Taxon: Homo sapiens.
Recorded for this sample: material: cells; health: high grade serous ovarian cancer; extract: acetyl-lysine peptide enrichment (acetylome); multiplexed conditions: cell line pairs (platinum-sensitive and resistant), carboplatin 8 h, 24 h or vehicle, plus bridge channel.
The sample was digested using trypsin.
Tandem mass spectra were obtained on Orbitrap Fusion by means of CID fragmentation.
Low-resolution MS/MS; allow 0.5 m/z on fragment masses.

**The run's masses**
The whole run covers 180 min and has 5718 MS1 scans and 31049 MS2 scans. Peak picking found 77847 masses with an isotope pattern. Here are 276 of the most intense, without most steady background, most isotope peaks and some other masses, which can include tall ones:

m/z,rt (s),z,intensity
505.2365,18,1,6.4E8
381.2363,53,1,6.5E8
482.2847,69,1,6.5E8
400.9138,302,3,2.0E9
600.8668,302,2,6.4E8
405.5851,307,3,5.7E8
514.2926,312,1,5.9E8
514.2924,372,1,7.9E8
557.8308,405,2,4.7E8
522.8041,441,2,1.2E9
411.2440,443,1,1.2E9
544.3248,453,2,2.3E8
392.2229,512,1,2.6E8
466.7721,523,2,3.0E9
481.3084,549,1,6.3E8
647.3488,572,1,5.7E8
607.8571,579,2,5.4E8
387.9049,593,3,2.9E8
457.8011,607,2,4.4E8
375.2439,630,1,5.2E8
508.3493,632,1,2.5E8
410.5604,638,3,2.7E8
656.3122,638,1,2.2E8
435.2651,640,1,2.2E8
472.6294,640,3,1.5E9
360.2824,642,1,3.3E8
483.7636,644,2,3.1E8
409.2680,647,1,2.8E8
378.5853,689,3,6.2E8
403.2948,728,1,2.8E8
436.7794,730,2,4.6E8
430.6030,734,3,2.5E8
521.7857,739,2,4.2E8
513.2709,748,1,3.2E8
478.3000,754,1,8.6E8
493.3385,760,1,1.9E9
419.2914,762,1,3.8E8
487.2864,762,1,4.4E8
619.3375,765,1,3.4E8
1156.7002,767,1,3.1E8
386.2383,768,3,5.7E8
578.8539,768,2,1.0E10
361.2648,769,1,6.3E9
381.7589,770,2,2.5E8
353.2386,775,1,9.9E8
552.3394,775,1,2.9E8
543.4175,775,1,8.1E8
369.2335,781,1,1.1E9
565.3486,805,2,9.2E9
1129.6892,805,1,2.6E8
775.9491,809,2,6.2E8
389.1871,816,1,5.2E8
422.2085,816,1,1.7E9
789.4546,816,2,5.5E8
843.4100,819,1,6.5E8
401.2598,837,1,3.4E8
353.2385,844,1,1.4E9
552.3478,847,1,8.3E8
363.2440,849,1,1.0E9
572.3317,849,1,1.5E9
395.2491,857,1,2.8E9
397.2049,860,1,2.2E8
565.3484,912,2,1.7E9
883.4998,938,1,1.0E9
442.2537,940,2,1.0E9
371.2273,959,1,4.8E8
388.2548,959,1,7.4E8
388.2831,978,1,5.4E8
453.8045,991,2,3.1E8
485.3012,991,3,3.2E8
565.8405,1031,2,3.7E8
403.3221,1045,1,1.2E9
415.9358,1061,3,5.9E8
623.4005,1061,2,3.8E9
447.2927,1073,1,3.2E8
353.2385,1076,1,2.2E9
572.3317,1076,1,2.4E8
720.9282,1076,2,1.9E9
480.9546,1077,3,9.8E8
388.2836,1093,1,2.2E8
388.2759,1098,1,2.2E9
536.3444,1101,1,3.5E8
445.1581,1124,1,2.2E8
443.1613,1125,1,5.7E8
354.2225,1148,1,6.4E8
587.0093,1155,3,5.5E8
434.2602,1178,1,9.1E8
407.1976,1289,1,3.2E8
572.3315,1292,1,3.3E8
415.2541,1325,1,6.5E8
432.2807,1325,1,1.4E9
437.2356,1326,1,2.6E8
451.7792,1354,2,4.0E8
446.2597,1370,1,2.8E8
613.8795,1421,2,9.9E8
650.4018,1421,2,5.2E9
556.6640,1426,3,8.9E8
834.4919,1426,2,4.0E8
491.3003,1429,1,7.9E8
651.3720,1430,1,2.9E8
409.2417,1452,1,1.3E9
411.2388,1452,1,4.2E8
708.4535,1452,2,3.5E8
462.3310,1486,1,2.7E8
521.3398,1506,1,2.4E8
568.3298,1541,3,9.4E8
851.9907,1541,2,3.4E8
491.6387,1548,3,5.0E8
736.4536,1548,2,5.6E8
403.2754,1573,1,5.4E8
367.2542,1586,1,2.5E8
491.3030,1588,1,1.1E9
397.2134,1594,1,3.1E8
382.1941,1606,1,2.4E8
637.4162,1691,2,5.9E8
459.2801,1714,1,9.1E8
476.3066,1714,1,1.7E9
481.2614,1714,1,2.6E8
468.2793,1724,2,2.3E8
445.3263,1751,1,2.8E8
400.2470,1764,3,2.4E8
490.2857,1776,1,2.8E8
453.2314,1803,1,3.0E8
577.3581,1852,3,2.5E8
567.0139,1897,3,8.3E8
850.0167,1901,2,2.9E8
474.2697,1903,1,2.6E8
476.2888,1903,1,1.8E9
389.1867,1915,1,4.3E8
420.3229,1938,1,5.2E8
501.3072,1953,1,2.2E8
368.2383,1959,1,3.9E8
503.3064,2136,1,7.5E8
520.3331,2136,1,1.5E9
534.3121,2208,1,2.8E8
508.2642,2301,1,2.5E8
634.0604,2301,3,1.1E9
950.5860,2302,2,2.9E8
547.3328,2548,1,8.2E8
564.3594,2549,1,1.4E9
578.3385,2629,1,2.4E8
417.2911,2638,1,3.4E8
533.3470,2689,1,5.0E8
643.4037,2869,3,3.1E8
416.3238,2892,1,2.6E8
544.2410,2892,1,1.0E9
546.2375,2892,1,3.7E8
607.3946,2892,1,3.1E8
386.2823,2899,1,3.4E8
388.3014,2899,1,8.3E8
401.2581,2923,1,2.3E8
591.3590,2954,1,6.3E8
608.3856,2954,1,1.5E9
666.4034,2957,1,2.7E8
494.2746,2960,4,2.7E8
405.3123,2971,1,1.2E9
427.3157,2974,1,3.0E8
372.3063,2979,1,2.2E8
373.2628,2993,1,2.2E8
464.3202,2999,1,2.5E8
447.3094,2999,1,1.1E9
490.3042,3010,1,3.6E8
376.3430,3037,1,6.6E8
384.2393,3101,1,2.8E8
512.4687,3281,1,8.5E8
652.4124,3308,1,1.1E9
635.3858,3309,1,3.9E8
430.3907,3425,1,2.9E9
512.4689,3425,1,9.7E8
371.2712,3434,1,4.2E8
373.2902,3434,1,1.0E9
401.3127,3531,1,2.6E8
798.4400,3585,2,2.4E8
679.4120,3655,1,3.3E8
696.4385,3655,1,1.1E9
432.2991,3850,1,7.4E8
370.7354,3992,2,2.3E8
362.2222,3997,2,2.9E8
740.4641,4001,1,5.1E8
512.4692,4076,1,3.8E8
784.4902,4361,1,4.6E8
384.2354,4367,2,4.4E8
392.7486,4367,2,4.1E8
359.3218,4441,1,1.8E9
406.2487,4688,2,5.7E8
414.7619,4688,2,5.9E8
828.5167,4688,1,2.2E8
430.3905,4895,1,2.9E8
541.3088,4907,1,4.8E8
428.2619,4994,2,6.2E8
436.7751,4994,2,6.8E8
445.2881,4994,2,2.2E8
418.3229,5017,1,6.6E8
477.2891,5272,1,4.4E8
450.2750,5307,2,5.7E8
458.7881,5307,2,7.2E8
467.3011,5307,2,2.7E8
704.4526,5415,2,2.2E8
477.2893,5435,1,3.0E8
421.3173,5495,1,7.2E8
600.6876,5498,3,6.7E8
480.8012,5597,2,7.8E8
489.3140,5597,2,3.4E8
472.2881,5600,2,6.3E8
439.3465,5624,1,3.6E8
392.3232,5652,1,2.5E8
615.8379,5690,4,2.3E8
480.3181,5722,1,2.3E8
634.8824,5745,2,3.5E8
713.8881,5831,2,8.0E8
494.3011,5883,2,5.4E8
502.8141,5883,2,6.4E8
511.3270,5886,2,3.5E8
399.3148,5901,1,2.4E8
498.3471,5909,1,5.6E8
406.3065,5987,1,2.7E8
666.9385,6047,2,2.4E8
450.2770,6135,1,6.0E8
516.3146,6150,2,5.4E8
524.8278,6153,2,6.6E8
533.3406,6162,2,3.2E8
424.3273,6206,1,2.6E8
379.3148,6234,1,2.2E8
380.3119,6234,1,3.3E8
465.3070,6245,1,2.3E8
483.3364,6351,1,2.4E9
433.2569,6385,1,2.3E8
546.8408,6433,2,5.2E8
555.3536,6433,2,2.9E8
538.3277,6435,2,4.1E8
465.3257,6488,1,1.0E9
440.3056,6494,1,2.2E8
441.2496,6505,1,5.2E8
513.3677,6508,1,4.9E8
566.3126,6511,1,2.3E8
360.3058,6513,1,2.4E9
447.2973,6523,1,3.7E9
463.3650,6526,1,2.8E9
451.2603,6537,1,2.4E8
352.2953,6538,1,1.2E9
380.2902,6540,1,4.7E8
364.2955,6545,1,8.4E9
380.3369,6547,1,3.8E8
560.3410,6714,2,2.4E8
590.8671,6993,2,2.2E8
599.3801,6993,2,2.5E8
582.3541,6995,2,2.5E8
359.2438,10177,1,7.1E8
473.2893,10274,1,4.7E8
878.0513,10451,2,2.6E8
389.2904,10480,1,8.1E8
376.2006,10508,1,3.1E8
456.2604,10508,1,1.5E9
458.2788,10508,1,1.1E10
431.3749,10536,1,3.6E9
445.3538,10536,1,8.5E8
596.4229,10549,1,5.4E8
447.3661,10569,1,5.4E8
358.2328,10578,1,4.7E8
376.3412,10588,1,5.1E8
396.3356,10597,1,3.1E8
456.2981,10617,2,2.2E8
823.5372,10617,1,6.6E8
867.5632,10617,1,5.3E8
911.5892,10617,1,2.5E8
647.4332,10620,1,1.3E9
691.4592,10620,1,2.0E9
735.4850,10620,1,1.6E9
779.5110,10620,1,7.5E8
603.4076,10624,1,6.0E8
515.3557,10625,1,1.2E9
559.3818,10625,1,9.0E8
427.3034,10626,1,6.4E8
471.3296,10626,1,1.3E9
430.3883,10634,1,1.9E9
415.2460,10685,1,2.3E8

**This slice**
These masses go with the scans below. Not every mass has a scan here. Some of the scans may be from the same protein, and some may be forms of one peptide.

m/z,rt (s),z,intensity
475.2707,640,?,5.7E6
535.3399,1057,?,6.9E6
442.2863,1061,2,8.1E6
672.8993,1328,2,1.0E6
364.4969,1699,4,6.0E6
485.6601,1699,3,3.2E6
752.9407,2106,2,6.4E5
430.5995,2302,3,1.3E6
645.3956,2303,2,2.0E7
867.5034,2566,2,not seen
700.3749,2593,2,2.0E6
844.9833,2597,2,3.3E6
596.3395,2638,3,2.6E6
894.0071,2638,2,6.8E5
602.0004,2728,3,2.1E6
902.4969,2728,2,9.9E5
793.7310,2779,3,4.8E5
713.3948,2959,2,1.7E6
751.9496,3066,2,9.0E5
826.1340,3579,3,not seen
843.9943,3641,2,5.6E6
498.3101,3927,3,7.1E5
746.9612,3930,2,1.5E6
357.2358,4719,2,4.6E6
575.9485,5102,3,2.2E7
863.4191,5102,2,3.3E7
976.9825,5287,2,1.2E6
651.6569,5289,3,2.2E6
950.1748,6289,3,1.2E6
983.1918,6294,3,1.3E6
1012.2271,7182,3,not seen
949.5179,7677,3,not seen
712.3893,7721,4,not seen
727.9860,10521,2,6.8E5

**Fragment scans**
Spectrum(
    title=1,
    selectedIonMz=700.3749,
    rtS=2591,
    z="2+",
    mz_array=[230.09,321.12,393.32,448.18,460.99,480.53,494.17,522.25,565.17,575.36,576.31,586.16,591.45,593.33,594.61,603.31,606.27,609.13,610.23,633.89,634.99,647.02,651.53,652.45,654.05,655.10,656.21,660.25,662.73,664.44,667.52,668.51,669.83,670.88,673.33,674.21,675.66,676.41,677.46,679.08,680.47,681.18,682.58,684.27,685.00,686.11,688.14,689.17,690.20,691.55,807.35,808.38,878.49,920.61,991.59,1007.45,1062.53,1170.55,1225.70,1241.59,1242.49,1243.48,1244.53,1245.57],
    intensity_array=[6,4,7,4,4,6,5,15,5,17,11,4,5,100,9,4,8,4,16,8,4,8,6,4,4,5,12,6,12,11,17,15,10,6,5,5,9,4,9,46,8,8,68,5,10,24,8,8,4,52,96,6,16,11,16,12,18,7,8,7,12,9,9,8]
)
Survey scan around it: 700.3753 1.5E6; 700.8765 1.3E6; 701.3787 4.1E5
Best match: [TMT6plex]-YEK[Acetyl]DIAAYR
Match probability: 99%
From: High mobility group protein B1 (HMGB1, P09429) (or a close relative)
Peak annotations: {"593.33": "y5", "807.35": "b4", "691.55": "precursor-H2O++", "1062.53": "b7", "991.59": "b6", "878.49": "y7", "522.25": "b2", "1007.45": "y8", "920.61": "b5", "664.44": "a3", "1225.70": "b8", "393.32": "b1", "808.38": "b4 isotope", "494.17": "a2", "321.12": "y2-NH3"}

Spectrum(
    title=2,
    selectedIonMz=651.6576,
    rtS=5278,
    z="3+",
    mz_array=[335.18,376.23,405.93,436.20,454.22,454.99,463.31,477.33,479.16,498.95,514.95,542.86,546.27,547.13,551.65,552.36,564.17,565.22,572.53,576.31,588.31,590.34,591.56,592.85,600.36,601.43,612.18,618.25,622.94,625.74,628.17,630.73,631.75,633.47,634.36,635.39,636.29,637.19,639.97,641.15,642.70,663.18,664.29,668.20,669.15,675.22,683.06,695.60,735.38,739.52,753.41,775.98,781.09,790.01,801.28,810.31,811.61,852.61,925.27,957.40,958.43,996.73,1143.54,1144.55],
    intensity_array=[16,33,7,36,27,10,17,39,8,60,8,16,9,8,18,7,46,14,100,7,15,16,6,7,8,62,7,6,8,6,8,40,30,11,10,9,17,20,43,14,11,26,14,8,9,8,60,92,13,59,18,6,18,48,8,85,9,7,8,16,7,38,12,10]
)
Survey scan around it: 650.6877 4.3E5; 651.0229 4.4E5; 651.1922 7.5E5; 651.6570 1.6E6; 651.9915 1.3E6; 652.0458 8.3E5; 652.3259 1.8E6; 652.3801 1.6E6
Best match: [TMT6plex]-GK[Acetyl]MSSYAFFVQTC[Carbamidomethyl]R
Match probability: 99%
From: High mobility group protein B1 (HMGB1, P09429) (or a close relative)
Peak annotations: {"572.53": "b8++", "695.60": "b10++", "810.31": "y6", "683.06": "y11++", "498.95": "b7++", "564.17": "y4", "639.97": "y10++", "436.20": "y3", "663.18": "y5", "463.31": "b6++", "335.18": "y2", "957.40": "y7", "588.31": "b3", "565.22": "y4 isotope", "664.29": "y5 isotope", "1143.54": "b8", "1144.55": "b8 isotope", "546.27": "y4-H2O", "675.22": "b4", "925.27": "b6", "479.16": "y7++", "514.95": "y8++", "958.43": "y7 isotope", "405.93": "y6++"}

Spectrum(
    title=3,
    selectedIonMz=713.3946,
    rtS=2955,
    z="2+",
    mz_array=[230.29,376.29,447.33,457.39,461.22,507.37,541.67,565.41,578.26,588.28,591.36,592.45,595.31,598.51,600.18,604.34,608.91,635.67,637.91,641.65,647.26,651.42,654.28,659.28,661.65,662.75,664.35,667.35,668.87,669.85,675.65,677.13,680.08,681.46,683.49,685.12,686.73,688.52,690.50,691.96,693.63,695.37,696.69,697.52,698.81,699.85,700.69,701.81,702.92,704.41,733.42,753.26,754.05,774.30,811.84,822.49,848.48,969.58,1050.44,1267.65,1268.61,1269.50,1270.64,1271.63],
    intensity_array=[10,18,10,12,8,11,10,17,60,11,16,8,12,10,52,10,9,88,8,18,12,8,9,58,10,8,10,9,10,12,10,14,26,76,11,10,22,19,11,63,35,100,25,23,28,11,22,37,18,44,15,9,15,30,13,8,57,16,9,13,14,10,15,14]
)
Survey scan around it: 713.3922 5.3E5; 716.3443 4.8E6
Best match: [TMT6plex]-GK[Acetyl]FEDMAK[TMT6plex]
Match probability: 99%
From: High mobility group protein B1 (HMGB1, P09429) (or a close relative)
Peak annotations: {"578.26": "y3", "848.48": "b5", "704.41": "precursor-H2O++", "693.63": "y4", "376.29": "y1", "969.58": "y6", "733.42": "b4", "457.39": "b2", "447.33": "y2", "604.34": "b3", "1050.44": "b7", "822.49": "y5"}

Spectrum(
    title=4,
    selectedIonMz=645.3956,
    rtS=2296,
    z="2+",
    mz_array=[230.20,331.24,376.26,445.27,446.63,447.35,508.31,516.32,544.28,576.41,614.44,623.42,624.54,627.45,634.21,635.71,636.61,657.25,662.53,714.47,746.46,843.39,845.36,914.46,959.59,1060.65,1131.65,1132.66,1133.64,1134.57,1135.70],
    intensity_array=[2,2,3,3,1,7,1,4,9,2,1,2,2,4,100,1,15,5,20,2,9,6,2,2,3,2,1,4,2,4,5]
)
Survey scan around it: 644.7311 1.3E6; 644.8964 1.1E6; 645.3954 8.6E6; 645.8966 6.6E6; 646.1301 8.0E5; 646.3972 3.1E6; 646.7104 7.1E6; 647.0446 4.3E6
Best match: [TMT6plex]-TNVLGEAK[TMT6plex]
Match probability: 99%
From: Immunoglobulin G-binding protein A (spa, P38507, Staphylococcus aureus), a common contaminant
Peak annotations: {"636.61": "precursor-H2O++", "746.46": "y5", "544.28": "b3", "447.35": "y2", "843.39": "b6", "516.32": "a3", "445.27": "b2", "959.59": "y7", "376.26": "y1", "576.41": "y3", "914.46": "b7", "331.24": "b1", "714.47": "b5"}

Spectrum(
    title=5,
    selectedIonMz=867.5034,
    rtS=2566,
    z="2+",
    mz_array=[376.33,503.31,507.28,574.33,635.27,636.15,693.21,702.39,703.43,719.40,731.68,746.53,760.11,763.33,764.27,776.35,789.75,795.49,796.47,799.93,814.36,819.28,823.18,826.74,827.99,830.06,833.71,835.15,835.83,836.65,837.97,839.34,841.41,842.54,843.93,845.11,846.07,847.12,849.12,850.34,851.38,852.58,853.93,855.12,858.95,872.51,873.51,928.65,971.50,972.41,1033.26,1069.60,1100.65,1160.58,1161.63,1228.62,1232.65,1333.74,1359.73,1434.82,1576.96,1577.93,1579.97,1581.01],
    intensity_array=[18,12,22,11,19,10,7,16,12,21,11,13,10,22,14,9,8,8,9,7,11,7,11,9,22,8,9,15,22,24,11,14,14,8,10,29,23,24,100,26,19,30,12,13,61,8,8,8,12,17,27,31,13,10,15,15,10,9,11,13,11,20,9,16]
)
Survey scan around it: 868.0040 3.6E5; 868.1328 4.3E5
Best match: [TMT6plex]-ATTAQK[Acetyl]VQQMK[TMT6plex]
Match probability: 99%
From: Tyrosine-protein phosphatase non-receptor type 2 (PTPN2, P17706)
Peak annotations: {"858.95": "precursor-H2O++", "763.33": "y4", "507.28": "y2", "635.27": "y3", "376.33": "y1", "702.39": "b5", "764.27": "y4 isotope", "971.50": "b7", "503.31": "b3", "574.33": "b4", "1160.58": "y7", "636.15": "y3 isotope", "872.51": "b6"}

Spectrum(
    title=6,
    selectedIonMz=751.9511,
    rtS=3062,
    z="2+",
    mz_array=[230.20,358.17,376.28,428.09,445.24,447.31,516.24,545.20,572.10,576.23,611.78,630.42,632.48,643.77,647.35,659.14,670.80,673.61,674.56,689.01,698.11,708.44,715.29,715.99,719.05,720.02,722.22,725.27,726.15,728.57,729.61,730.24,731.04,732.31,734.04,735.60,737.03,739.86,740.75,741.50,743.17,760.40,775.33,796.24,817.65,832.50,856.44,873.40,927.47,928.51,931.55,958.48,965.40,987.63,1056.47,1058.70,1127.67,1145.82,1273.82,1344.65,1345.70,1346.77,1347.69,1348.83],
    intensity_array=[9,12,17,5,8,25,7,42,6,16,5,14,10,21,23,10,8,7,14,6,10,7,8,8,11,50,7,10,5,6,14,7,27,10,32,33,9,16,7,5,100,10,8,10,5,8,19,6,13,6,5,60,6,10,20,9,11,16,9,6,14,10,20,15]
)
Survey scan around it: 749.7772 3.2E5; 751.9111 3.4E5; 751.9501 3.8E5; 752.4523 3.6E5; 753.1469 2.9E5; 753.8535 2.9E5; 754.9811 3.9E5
Best match: [TMT6plex]-QSANLLAEAK[TMT6plex]
Match probability: 99%
From: Immunoglobulin G-binding protein A (spa, P38507, Staphylococcus aureus), a common contaminant
Peak annotations: {"743.17": "precursor-H2O++", "447.31": "y2", "647.35": "y4", "1056.47": "b8", "856.44": "b6", "376.28": "y1", "576.23": "y3", "1145.82": "y9", "630.42": "b4", "927.47": "b7", "358.17": "b1", "1127.67": "b9", "725.27": "b5-H2O", "760.40": "y5", "987.63": "y7", "1058.70": "y8", "445.24": "b2", "715.29": "a5", "516.24": "b3", "873.40": "y6", "928.51": "b7 isotope", "726.15": "b5-H2O isotope", "428.09": "b2-NH3"}

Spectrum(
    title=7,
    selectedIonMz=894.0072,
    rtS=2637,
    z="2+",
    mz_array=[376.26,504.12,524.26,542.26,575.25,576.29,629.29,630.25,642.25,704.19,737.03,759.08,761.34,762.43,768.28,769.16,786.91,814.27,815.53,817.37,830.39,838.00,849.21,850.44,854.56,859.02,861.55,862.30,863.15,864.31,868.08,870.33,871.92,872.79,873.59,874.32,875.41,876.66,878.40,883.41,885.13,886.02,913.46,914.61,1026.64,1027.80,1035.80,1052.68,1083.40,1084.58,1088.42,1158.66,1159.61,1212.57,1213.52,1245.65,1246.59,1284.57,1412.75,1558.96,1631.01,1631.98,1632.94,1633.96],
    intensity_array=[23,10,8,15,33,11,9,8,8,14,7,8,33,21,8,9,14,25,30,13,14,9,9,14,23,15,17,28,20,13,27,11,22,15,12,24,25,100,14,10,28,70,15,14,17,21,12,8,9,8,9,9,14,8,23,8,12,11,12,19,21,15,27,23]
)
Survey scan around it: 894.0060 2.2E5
Best match: [TMT6plex]-PSQSANVLGEAQK[TMT6plex]
Match probability: 99%
From: Immunoglobulin G-binding protein A (spa, P38507, Staphylococcus aureus), a common contaminant
Peak annotations: {"575.25": "y3", "761.34": "y5", "885.13": "precursor-H2O++", "814.27": "b6", "874.32": "y6", "376.26": "y1", "762.43": "y5 isotope", "1026.64": "b8", "542.26": "b3", "913.46": "b7", "704.19": "y4", "576.29": "y3 isotope", "504.12": "y2", "1158.66": "y9", "629.29": "b4", "1083.40": "b9", "1245.65": "y10", "1212.57": "b10", "524.26": "b3-H2O"}

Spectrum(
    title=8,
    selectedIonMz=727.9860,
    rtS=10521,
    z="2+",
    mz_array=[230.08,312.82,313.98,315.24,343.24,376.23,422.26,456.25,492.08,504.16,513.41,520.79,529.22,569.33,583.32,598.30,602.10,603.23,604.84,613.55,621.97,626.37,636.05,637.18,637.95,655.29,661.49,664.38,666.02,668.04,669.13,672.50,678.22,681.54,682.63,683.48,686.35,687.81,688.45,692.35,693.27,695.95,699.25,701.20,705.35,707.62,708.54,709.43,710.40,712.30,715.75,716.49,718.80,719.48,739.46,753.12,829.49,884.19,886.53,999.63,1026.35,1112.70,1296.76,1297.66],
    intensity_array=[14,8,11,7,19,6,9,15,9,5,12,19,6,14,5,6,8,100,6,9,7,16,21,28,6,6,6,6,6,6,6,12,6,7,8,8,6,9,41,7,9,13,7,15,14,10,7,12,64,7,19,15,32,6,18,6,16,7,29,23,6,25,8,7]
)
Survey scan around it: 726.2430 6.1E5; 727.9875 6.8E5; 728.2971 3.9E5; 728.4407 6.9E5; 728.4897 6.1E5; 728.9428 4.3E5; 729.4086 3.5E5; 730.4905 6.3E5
Best match: [TMT6plex]-LLGLLFPLLAR
Match probability: 99%
From: Importin-4 (IPO4, Q8TEX9)
Peak annotations: {"718.80": "precursor-H2O++", "886.53": "b6", "1112.70": "y10", "999.63": "y9", "343.24": "b1", "739.46": "b5", "626.37": "b4", "829.49": "y7", "716.49": "y6", "456.25": "b2", "569.33": "y5", "513.41": "b3", "315.24": "a1"}

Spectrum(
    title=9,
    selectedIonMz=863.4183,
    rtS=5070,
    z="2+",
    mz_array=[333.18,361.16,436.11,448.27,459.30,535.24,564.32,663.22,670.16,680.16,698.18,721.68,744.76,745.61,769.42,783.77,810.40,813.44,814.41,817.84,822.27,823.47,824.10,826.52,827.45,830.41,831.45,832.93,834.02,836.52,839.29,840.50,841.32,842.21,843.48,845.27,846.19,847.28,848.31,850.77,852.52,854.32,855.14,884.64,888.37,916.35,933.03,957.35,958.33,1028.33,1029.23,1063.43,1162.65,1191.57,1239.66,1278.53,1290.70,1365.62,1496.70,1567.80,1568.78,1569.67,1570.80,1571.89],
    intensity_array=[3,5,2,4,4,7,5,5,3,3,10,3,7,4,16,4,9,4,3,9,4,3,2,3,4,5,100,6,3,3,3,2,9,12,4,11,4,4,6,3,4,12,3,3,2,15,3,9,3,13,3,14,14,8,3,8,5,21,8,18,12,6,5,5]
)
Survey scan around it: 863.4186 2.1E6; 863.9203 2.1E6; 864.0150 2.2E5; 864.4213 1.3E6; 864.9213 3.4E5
Relative to scan 2, the neutral mass is about 227.13 Da lighter. Recurring here: scan 2's y3, y4, y5, y6 and y7. Shifted by that mass: scan 2's b3 to 361.16 (b1 here), b4 to 448.27 (b2 here), b6 to 698.18 (b4 here), b8 to 916.35 (b6 here).
Best match: [TMT6plex]-MSSYAFFVQTC[Carbamidomethyl]R
Match probability: 99%
From: High mobility group protein B1 (HMGB1, P09429) (or a close relative)
Peak annotations: {"1365.62": "y11", "769.42": "b5", "916.35": "b6", "1063.43": "b7", "1162.65": "b8", "1028.33": "y8", "854.32": "precursor-H2O++", "698.18": "b4", "957.35": "y7", "810.40": "y6", "1278.53": "y10", "1191.57": "y9", "535.24": "b3", "663.22": "y5", "564.32": "y4", "361.16": "b1", "1290.70": "b9", "448.27": "b2", "958.33": "y7 isotope", "1029.23": "y8 isotope", "670.16": "a4", "333.18": "a1", "680.16": "b4-H2O", "436.11": "y3", "888.37": "a6"}

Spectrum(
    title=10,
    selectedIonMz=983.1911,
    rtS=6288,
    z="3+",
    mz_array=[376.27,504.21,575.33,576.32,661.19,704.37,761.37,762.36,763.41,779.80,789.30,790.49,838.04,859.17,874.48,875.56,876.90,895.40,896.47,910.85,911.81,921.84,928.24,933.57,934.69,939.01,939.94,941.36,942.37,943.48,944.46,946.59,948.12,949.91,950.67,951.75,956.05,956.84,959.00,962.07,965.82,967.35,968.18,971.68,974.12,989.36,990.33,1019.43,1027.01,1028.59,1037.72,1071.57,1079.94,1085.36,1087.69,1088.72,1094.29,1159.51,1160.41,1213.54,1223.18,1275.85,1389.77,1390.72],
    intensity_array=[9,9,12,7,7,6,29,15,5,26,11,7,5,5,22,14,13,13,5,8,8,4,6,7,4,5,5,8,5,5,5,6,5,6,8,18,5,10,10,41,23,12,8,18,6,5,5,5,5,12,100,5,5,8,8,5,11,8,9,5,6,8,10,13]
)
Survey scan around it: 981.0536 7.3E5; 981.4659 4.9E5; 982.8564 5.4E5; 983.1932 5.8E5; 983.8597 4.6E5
Best match: [TMT6plex]-N[Deamidated]GFIQSLK[Acetyl]DDPSQSANVLGEAQK[TMT6plex]
Match probability: 40%
Competing matches: [TMT6plex]-NGFIQSLK[Acetyl]DDPSQSANVLGEAQK[TMT6plex] picked at isotope +1 (25%); [TMT6plex]-NGFIQSLK[Acetyl]DDPSQSAN[Deamidated]VLGEAQK[TMT6plex] (15%)
A deamidated peptide is hard to tell from a heavier isotope of the unmodified one.
From: Immunoglobulin G-binding protein A (spa, P38507, Staphylococcus aureus), a common contaminant
Peak annotations, taking the likeliest candidate: {"1037.72": "b17++", "761.37": "y5", "874.48": "y6", "762.36": "y5 isotope", "875.56": "y6 isotope", "1390.72": "b10", "895.40": "b14++", "1028.59": "b17-H2O++", "575.33": "y3", "1094.29": "b18++", "376.27": "y1", "504.21": "y2", "1087.69": "y8", "704.37": "y4", "1088.72": "y8 isotope", "1027.01": "y17-H2O++", "1213.54": "b21-H2O++"}

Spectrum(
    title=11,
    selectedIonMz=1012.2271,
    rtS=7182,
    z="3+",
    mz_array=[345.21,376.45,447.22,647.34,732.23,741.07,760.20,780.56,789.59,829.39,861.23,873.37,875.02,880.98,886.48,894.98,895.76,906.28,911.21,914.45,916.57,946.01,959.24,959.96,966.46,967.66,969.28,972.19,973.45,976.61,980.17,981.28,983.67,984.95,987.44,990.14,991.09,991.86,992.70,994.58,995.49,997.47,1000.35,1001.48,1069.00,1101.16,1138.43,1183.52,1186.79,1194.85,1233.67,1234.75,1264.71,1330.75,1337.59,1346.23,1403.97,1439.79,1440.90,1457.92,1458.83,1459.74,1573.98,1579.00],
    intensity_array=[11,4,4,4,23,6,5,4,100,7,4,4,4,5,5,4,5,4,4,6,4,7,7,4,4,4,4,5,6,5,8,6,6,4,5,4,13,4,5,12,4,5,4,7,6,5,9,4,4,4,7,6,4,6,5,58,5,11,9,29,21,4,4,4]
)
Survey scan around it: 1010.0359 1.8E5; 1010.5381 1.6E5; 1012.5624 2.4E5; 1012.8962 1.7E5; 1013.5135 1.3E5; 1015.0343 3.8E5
Relative to scan 6, the neutral mass is about 1531.77 Da heavier. Shared peaks include scan 6's y1, y2 and y4.
Best match: [TMT6plex]-N[Deamidated]GFIQSLK[TMT6plex]DDPSQSANLLAEAK[TMT6plex]
Match probability: 85%
Competing matches: [TMT6plex]-NGFIQ[Deamidated]SLK[TMT6plex]DDPSQSANLLAEAK[TMT6plex] (5%)
These differ only in where the modification sits.
From: Immunoglobulin G-binding protein A (spa, P38507, Staphylococcus aureus), a common contaminant
Peak annotations, taking the likeliest candidate: {"789.59": "b10++", "1346.23": "y21++", "1457.92": "y12", "732.23": "b9++", "1458.83": "y12 isotope", "345.21": "b1", "1439.79": "y12-H2O", "1440.90": "y12-H2O isotope", "1138.43": "b17++", "1194.85": "b18++", "647.34": "y4", "376.45": "y1", "447.22": "y2"}

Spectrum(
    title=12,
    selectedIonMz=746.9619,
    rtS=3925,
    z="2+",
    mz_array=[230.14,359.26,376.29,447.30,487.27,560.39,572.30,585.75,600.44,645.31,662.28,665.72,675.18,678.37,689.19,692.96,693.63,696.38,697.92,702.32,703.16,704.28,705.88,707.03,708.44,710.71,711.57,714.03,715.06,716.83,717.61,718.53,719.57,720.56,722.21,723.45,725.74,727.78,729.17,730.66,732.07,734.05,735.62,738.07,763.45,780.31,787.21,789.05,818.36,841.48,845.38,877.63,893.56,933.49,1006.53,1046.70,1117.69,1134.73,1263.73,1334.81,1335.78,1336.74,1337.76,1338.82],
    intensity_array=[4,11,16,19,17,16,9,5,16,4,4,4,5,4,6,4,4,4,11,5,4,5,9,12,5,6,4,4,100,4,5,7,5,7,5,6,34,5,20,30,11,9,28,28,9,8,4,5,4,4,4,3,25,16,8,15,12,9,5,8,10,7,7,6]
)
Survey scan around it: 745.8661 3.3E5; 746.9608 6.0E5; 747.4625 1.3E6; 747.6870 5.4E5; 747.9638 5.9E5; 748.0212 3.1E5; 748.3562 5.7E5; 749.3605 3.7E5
Best match: [TMT6plex]-EQIYK[Acetyl]LAK[TMT6plex]
Match probability: 99%
From: Small ribosomal subunit protein uS15 (RPS13, P62277)
Peak annotations: {"730.66": "y4", "738.07": "precursor-H2O++", "893.56": "y5", "447.30": "y2", "487.27": "b2", "933.49": "b5", "560.39": "y3", "376.29": "y1", "600.44": "b3", "1046.70": "b6", "1117.69": "b7", "359.26": "b1", "763.45": "b4", "1134.73": "y7", "572.30": "a3", "1006.53": "y6"}

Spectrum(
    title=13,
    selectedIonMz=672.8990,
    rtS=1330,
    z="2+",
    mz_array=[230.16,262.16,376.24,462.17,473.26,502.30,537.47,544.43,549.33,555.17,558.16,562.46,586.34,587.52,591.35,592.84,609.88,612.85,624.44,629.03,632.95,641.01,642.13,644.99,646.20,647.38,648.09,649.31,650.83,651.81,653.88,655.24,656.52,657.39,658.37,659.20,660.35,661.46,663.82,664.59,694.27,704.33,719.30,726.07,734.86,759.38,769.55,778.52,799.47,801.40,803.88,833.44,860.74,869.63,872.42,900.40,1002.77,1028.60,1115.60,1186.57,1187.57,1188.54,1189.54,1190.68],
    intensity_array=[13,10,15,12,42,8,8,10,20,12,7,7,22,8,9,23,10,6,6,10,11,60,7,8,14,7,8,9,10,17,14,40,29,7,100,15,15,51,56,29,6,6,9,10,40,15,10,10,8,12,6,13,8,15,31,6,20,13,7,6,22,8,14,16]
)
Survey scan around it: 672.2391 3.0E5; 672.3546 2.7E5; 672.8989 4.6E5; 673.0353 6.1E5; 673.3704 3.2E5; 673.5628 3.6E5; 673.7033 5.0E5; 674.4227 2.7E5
Best match: [TMT6plex]-LNESQAPK[TMT6plex]
Match probability: 95%
From: Immunoglobulin G-binding protein A (spa, P38507, Staphylococcus aureus), a common contaminant
Peak annotations: {"663.82": "precursor-H2O++", "473.26": "y2", "655.24": "b4-H2O", "872.42": "b6", "586.34": "b3", "376.24": "y1", "759.38": "y5", "801.40": "b5", "544.43": "y3", "587.52": "b3 isotope", "558.16": "a3"}

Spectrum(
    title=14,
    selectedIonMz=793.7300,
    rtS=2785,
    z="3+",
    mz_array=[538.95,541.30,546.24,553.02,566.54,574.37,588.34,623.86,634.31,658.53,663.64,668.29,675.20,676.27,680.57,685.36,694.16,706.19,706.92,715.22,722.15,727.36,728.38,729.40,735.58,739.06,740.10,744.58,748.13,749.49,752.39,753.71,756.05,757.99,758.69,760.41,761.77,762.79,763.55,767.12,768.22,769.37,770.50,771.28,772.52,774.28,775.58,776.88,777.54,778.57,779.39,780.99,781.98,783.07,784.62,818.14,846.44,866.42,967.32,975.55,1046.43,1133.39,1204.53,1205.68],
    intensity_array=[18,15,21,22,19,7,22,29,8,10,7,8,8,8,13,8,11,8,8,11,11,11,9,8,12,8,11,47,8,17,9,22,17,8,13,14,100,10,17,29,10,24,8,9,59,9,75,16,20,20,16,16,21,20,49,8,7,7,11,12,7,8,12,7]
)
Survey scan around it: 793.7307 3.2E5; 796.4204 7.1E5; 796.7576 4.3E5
Best match: [TMT6plex]-QFEK[Acetyl]YHAASAEEQATIER
Match probability: 90%
From: Small ribosomal subunit protein uS7m (MRPS7, Q9Y2R9)
Peak annotations: {"623.86": "b8++", "588.34": "b7++", "553.02": "b6++", "1204.53": "y11", "975.55": "y8", "706.92": "y13++", "634.31": "b3", "1046.43": "y9", "846.44": "y7", "1205.68": "y11 isotope"}

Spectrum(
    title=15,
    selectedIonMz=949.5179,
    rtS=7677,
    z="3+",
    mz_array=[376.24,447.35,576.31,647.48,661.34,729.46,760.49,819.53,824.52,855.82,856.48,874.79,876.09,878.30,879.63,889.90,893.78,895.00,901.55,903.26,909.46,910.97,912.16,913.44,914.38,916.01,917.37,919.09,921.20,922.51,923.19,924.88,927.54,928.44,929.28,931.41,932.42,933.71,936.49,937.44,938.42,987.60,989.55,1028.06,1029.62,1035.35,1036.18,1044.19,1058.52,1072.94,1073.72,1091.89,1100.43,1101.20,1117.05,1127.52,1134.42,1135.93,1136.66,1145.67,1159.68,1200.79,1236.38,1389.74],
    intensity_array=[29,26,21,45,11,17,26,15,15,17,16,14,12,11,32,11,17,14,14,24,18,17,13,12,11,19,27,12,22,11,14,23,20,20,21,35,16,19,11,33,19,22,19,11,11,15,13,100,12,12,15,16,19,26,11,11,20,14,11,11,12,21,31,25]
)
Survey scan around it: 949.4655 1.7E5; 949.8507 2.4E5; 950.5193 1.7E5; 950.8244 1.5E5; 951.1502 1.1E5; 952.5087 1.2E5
Compared with scan 11, the neutral mass is about 188.13 Da lighter. Recurring here: scan 11's y1, y2 and y4. Shifted by that mass, divided by the ion's charge: scan 11's b17++ to 1044.19.
Best match: [TMT6plex]-NGFIQSLK[Acetyl]DDPSQSANLLAEAK[TMT6plex]
Match probability: 99%
From: Immunoglobulin G-binding protein A (spa, P38507, Staphylococcus aureus), a common contaminant
Peak annotations: {"1044.19": "b17++", "647.48": "y4", "1236.38": "b21++", "376.24": "y1", "447.35": "y2", "760.49": "y5", "1389.74": "b10", "987.60": "y7", "576.31": "y3", "1200.79": "b20++", "989.55": "b7", "729.46": "y12++ or y18+++", "1058.52": "y8", "1159.68": "b8", "1145.67": "y9", "661.34": "b4", "1029.62": "y17++"}

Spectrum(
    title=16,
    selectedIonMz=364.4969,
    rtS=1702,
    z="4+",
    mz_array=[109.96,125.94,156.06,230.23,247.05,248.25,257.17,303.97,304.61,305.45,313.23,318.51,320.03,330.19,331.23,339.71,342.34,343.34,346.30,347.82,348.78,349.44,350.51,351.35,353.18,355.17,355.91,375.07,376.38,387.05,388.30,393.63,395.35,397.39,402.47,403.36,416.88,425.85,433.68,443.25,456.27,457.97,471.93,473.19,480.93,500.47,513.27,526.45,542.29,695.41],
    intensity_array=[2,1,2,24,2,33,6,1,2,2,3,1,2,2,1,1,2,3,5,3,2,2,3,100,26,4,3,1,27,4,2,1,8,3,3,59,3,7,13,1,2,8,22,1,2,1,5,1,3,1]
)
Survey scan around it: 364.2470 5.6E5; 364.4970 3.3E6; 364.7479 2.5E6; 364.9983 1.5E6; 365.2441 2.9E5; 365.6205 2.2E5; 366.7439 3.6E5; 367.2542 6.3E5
Best match: [TMT6plex]-LLGLLFPLLAR
Match probability: 90%
From: Importin-4 (IPO4, Q8TEX9)
Peak annotations: {"471.93": "y8++", "513.27": "b3", "343.34": "b1"}

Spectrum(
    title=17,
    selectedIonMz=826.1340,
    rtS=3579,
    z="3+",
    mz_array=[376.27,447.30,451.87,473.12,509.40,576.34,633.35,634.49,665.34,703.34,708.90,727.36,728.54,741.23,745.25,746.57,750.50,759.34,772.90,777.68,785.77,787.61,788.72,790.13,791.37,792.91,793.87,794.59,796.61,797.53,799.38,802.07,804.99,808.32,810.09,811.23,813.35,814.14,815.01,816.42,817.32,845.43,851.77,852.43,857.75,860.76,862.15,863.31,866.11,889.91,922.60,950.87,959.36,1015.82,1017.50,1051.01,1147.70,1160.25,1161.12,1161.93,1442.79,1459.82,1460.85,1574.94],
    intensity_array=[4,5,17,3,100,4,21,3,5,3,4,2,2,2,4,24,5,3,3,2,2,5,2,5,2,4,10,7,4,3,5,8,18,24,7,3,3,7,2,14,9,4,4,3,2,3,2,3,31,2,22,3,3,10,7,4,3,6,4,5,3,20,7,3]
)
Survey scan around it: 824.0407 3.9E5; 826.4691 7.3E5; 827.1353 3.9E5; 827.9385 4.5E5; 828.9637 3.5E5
Against scan 4, this peptide measures about 1186.60 Da heavier. The peaks in common include that scan's y1, y2, y3 and y5.
Best match: [TMT6plex]-SLK[TMT6plex]DDPSQSTNVLGEAK[TMT6plex]
Match probability: 99%
From: Immunoglobulin G-binding protein A (spa, P38507, Staphylococcus aureus), a common contaminant
Peak annotations: {"509.40": "b5++", "866.11": "b12++", "746.57": "y5", "808.32": "b11-NH3++", "922.60": "b13++", "633.35": "y4", "1459.82": "y12", "451.87": "b4++", "816.42": "b11++", "1015.82": "b15++", "1460.85": "y12 isotope", "1017.50": "b5", "665.34": "b8++", "787.61": "b3", "447.30": "y2", "1051.01": "b16++", "376.27": "y1", "576.34": "y3", "708.90": "b9++", "1147.70": "y9", "634.49": "y4 isotope", "1574.94": "y13", "728.54": "y5-H2O", "788.72": "b3 isotope"}

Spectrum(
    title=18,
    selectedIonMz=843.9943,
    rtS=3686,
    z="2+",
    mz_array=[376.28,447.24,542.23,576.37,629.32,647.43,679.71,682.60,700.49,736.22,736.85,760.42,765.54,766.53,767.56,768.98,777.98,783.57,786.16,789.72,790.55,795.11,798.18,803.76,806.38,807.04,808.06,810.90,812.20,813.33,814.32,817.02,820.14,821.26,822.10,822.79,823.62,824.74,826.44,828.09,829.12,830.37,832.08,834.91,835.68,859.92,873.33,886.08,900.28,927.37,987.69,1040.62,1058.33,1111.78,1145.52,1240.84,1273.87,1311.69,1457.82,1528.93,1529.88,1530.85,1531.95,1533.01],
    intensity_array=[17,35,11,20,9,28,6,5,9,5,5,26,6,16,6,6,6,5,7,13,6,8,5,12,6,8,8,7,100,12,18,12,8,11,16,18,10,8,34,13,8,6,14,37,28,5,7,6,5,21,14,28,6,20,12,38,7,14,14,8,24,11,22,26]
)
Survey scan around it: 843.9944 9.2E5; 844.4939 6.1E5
Relative to scan 6, this peptide measures about 184.09 Da heavier. Recurring here: scan 6's y1, y2, y3, y4, y5, y7 and y9. Moved by the same mass: scan 6's b1 to 542.23 (b3 here), b2 to 629.32 (b4 here), b3 to 700.49 (b5 here), b4 to 814.32 (b6 here), b6 to 1040.62 (b8 here).
Best match: [TMT6plex]-PSQSANLLAEAK[TMT6plex]
Match probability: 99%
From: Immunoglobulin G-binding protein A (spa, P38507, Staphylococcus aureus), a common contaminant
Peak annotations: {"1240.84": "b10", "834.91": "precursor-H2O++", "447.24": "y2", "1040.62": "b8", "647.43": "y4", "760.42": "y5", "927.37": "b7", "576.37": "y3", "1111.78": "b9", "814.32": "b6", "376.28": "y1", "1311.69": "b11", "987.69": "y7", "1145.52": "y9", "542.23": "b3", "700.49": "b5", "629.32": "b4", "1273.87": "y10"}

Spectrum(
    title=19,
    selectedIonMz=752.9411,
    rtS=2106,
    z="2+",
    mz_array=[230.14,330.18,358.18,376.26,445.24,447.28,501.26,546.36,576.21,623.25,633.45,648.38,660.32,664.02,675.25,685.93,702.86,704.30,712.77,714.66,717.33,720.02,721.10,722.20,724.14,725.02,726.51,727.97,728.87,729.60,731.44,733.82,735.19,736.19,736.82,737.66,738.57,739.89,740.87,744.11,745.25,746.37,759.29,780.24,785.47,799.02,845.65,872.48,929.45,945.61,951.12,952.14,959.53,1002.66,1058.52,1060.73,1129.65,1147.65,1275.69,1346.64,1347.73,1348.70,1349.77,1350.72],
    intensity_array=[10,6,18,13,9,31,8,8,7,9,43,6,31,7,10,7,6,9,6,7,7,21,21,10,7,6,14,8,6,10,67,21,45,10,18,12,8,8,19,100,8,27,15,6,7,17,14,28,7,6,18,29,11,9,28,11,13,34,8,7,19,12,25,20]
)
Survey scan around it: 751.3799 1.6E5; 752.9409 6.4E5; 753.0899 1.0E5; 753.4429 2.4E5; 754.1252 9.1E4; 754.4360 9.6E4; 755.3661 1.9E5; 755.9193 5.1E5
Relative to scan 4, this peptide measures about 215.09 Da heavier. Recurring here: that scan's y1, y2, y3, y5 and y7. Shifted by that mass: that scan's b1 to 546.36 (b3 here), b2 to 660.32 (b4 here), b3 to 759.29 (b5 here), b5 to 929.45 (b7 here), b6 to 1058.52 (b8 here).
Best match: [TMT6plex]-QSTNVLGEAK[TMT6plex]
Match probability: 99%
From: Immunoglobulin G-binding protein A (spa, P38507, Staphylococcus aureus), a common contaminant
Peak annotations: {"744.11": "precursor-H2O++", "731.44": "a5", "633.45": "y4", "1147.65": "y9", "447.28": "y2", "660.32": "b4", "1058.52": "b8", "872.48": "b6", "746.37": "y5", "358.18": "b1", "759.29": "b5", "845.65": "y6", "376.26": "y1", "1129.65": "b9 or y9-H2O", "959.53": "y7", "1060.73": "y8", "445.24": "b2", "546.36": "b3", "929.45": "b7", "576.21": "y3", "330.18": "a1"}

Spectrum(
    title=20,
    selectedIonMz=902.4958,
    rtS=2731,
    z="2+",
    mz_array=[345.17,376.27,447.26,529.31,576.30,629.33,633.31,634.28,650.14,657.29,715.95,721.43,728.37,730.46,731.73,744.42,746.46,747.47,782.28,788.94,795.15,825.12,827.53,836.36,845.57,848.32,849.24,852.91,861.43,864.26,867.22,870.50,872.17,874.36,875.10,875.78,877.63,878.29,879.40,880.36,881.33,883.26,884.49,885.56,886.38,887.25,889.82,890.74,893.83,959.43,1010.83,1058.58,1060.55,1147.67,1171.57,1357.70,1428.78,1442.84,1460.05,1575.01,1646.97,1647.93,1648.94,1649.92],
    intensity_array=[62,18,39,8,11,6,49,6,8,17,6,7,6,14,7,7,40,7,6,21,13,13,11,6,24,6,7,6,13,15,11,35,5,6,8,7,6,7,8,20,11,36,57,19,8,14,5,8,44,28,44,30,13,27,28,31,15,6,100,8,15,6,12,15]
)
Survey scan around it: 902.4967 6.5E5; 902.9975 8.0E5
Against scan 19, this peptide measures about 299.11 Da heavier. Recurring here: that scan's y1, y2, y3, y4, y5, y6, y8 and y9. Shifted by that mass: that scan's b1 to 657.29 (b4 here), b2 to 744.42 (b5 here), b4 to 959.43 (b7 here), b5 to 1058.58 (b8 here), b6 to 1171.57 (b9 here).
Best match: [TMT6plex]-DPSQSTNVLGEAK[TMT6plex]
Match probability: 99%
From: Immunoglobulin G-binding protein A (spa, P38507, Staphylococcus aureus), a common contaminant
Peak annotations: {"345.17": "b1", "633.31": "y4", "893.83": "precursor-H2O++", "746.46": "y5", "447.26": "y2", "1357.70": "b11", "1058.58": "b8", "959.43": "b7", "1171.57": "b9", "1147.67": "y9", "845.57": "y6", "376.27": "y1", "657.29": "b4", "1428.78": "b12", "730.46": "y12++", "1060.55": "y8", "576.30": "y3", "827.53": "y6-H2O", "529.31": "b3", "747.47": "y5 isotope", "721.43": "y12-H2O++", "744.42": "b5", "728.37": "y5-H2O", "634.28": "y4 isotope", "629.33": "a4", "1442.84": "y12-NH3"}

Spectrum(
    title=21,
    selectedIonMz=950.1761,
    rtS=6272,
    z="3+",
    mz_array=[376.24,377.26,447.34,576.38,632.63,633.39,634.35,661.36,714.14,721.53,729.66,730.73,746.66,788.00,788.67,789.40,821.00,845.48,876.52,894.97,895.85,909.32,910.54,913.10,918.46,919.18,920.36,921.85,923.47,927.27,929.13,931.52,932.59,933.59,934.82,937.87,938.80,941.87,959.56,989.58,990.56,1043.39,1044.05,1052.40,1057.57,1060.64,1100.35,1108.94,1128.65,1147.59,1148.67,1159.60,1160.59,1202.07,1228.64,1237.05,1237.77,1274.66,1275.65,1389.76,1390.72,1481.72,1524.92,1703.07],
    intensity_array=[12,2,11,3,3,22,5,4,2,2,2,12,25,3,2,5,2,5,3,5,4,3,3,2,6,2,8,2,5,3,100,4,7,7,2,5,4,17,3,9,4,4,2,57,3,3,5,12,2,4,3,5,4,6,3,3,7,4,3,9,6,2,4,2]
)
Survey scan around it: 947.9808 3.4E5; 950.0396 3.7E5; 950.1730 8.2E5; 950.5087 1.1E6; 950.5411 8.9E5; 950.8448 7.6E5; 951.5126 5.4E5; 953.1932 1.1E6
Relative to scan 17, this peptide measures about 372.13 Da heavier. Shared peaks include scan 17's y1, y2, y3, y4, y5 and y9. Moved by the same mass, divided by the ion's charge: that scan's b3 to 1159.60 (b8 here), b5 to 1389.76 (b10 here), b9++ to 894.97 (b14++ here), b12++ to 1052.40 (b17++ here), b13++ to 1108.94 (b18++ here).
Best match: [TMT6plex]-NGFIQSLK[Acetyl]DDPSQSTNVLGEAK[TMT6plex]
Match probability: 99%
From: Immunoglobulin G-binding protein A (spa, P38507, Staphylococcus aureus), a common contaminant
Peak annotations: {"1052.40": "b17++", "746.66": "y5", "633.39": "y4", "1108.94": "b18++", "376.24": "y1", "730.73": "y12++", "447.34": "y2", "1389.76": "b10", "989.58": "b7", "1390.72": "b10 isotope", "789.40": "b5", "634.35": "y4 isotope", "1159.60": "b8", "894.97": "b14++", "1147.59": "y9", "1160.59": "b8 isotope", "990.56": "b7 isotope", "661.36": "b4", "1274.66": "b9", "576.38": "y3", "1060.64": "y8", "876.52": "b6", "959.56": "y7", "1148.67": "y9 isotope", "1237.05": "b21++", "377.26": "y1 isotope"}

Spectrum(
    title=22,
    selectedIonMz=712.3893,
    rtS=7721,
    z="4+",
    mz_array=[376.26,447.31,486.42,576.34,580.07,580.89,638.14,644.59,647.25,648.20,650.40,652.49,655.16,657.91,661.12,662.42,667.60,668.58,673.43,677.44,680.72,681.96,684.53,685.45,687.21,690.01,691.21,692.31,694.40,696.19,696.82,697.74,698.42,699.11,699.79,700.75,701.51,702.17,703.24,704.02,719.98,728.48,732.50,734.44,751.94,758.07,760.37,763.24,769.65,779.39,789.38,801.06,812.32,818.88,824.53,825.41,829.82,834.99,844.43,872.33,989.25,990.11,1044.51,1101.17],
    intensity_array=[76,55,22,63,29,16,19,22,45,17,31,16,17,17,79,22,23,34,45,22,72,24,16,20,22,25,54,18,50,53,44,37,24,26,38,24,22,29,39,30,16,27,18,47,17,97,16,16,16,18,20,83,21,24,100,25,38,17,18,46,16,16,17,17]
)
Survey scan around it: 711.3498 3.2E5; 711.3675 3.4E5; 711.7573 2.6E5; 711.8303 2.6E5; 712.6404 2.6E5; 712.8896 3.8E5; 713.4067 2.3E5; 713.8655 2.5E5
The same neutral mass as scan 15, at another charge. Recurring here: scan 15's b17++, y1, y2, y3, y4 and y5.
Best match: [TMT6plex]-NGFIQSLK[Acetyl]DDPSQSANLLAEAK[TMT6plex]
Match probability: 99%
From: Immunoglobulin G-binding protein A (spa, P38507, Staphylococcus aureus), a common contaminant
Peak annotations: {"376.26": "y1", "680.72": "y11++", "576.34": "y3", "447.31": "y2", "647.25": "y4", "789.38": "b5", "844.43": "y14++", "1044.51": "b17++", "648.20": "y4 isotope", "760.37": "y5"}

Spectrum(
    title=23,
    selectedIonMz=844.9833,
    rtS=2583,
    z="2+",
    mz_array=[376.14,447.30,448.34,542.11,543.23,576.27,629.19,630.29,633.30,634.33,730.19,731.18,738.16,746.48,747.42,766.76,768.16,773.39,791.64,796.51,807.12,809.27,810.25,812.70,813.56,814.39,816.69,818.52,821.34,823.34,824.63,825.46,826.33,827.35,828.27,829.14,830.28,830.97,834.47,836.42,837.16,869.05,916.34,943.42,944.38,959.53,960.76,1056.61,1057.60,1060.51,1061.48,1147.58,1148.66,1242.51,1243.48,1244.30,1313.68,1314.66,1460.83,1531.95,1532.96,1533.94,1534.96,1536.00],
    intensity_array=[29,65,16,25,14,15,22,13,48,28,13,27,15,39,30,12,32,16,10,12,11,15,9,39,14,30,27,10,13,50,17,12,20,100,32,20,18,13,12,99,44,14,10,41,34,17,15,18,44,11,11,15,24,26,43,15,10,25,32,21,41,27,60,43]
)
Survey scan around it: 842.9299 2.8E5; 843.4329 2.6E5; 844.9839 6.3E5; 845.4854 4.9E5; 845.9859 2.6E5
Relative to scan 20, this peptide measures about 115.03 Da lighter. Shared peaks include scan 20's y1, y2, y3, y4, y5, y8 and y9. Shifted by that mass: that scan's b4 to 542.11 (b3 here), b5 to 629.19 (b4 here), b8 to 943.42 (b7 here), b9 to 1056.61 (b8 here), b11 to 1242.51 (b10 here).
Best match: [TMT6plex]-PSQSTNVLGEAK[TMT6plex]
Match probability: 99%
From: Immunoglobulin G-binding protein A (spa, P38507, Staphylococcus aureus), a common contaminant
Peak annotations: {"447.30": "y2", "633.30": "y4", "943.42": "b7", "746.48": "y5", "376.14": "y1", "1242.51": "b10", "542.11": "b3", "629.19": "b4", "826.33": "b6-H2O", "1056.61": "b8", "959.53": "y7", "448.34": "y2 isotope", "1147.58": "y9", "576.27": "y3", "730.19": "b5", "1060.51": "y8", "1313.68": "b11"}

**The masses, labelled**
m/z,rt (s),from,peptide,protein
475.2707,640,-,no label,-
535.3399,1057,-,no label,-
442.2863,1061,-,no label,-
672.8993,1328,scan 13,[TMT6plex]-LNESQAPK[TMT6plex],"spa of Staphylococcus aureus, a contaminant"
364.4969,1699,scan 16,[TMT6plex]-LLGLLFPLLAR,IPO4
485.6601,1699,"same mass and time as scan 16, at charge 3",[TMT6plex]-LLGLLFPLLAR,IPO4
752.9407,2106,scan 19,[TMT6plex]-QSTNVLGEAK[TMT6plex],"spa of Staphylococcus aureus, a contaminant"
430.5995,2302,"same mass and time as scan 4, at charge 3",[TMT6plex]-TNVLGEAK[TMT6plex],"spa of Staphylococcus aureus, a contaminant"
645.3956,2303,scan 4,[TMT6plex]-TNVLGEAK[TMT6plex],"spa of Staphylococcus aureus, a contaminant"
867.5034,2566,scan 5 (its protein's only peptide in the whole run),[TMT6plex]-ATTAQK[Acetyl]VQQMK[TMT6plex],PTPN2 (rests on one peptide)
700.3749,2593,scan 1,[TMT6plex]-YEK[Acetyl]DIAAYR,HMGB1 (or a close relative)
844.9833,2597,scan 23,[TMT6plex]-PSQSTNVLGEAK[TMT6plex],"spa of Staphylococcus aureus, a contaminant"
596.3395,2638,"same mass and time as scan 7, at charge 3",[TMT6plex]-PSQSANVLGEAQK[TMT6plex],"spa of Staphylococcus aureus, a contaminant"
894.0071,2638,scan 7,[TMT6plex]-PSQSANVLGEAQK[TMT6plex],"spa of Staphylococcus aureus, a contaminant"
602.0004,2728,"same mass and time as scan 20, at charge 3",[TMT6plex]-DPSQSTNVLGEAK[TMT6plex],"spa of Staphylococcus aureus, a contaminant"
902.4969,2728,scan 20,[TMT6plex]-DPSQSTNVLGEAK[TMT6plex],"spa of Staphylococcus aureus, a contaminant"
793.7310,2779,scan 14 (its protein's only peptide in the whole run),[TMT6plex]-QFEK[Acetyl]YHAASAEEQATIER,MRPS7 (rests on one peptide)
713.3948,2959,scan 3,[TMT6plex]-GK[Acetyl]FEDMAK[TMT6plex],HMGB1 (or a close relative)
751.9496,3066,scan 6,[TMT6plex]-QSANLLAEAK[TMT6plex],"spa of Staphylococcus aureus, a contaminant"
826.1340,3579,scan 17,[TMT6plex]-SLK[TMT6plex]DDPSQSTNVLGEAK[TMT6plex],"spa of Staphylococcus aureus, a contaminant"
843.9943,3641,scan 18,[TMT6plex]-PSQSANLLAEAK[TMT6plex],"spa of Staphylococcus aureus, a contaminant"
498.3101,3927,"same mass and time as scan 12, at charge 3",[TMT6plex]-EQIYK[Acetyl]LAK[TMT6plex],RPS13
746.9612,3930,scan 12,[TMT6plex]-EQIYK[Acetyl]LAK[TMT6plex],RPS13
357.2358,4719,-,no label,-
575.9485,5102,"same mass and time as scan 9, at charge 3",[TMT6plex]-MSSYAFFVQTC[Carbamidomethyl]R,HMGB1 (or a close relative)
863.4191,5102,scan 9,[TMT6plex]-MSSYAFFVQTC[Carbamidomethyl]R,HMGB1 (or a close relative)
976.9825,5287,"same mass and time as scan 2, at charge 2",[TMT6plex]-GK[Acetyl]MSSYAFFVQTC[Carbamidomethyl]R,HMGB1 (or a close relative)
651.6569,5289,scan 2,[TMT6plex]-GK[Acetyl]MSSYAFFVQTC[Carbamidomethyl]R,HMGB1 (or a close relative)
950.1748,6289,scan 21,[TMT6plex]-NGFIQSLK[Acetyl]DDPSQSTNVLGEAK[TMT6plex],"spa of Staphylococcus aureus, a contaminant"
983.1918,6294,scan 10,[TMT6plex]-N[Deamidated]GFIQSLK[Acetyl]DDPSQSANVLGEAQK[TMT6plex] (uncertain),"spa of Staphylococcus aureus, a contaminant"
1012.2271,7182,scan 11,[TMT6plex]-N[Deamidated]GFIQSLK[TMT6plex]DDPSQSANLLAEAK[TMT6plex] (site uncertain),"spa of Staphylococcus aureus, a contaminant"
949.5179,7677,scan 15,[TMT6plex]-NGFIQSLK[Acetyl]DDPSQSANLLAEAK[TMT6plex],"spa of Staphylococcus aureus, a contaminant"
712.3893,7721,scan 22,[TMT6plex]-NGFIQSLK[Acetyl]DDPSQSANLLAEAK[TMT6plex],"spa of Staphylococcus aureus, a contaminant"
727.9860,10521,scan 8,[TMT6plex]-LLGLLFPLLAR,IPO4

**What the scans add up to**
- Scans 1, 2, 3 and 9: 4 peptides of High mobility group protein B1 (HMGB1, P09429). These scans cover residues 11-24, 58-65 and 155-163 of its 215 residues. Each could also come from a close relative.
- Scans 4, 6, 7, 10, 11, 13, 15, 17, 18, 19, 20, 21, 22 and 23: 12 peptides of Immunoglobulin G-binding protein A (spa, P38507, Staphylococcus aureus), a common contaminant. These scans cover residues 62-84, 123-144, 146-153 and 181-202 of its 508 residues.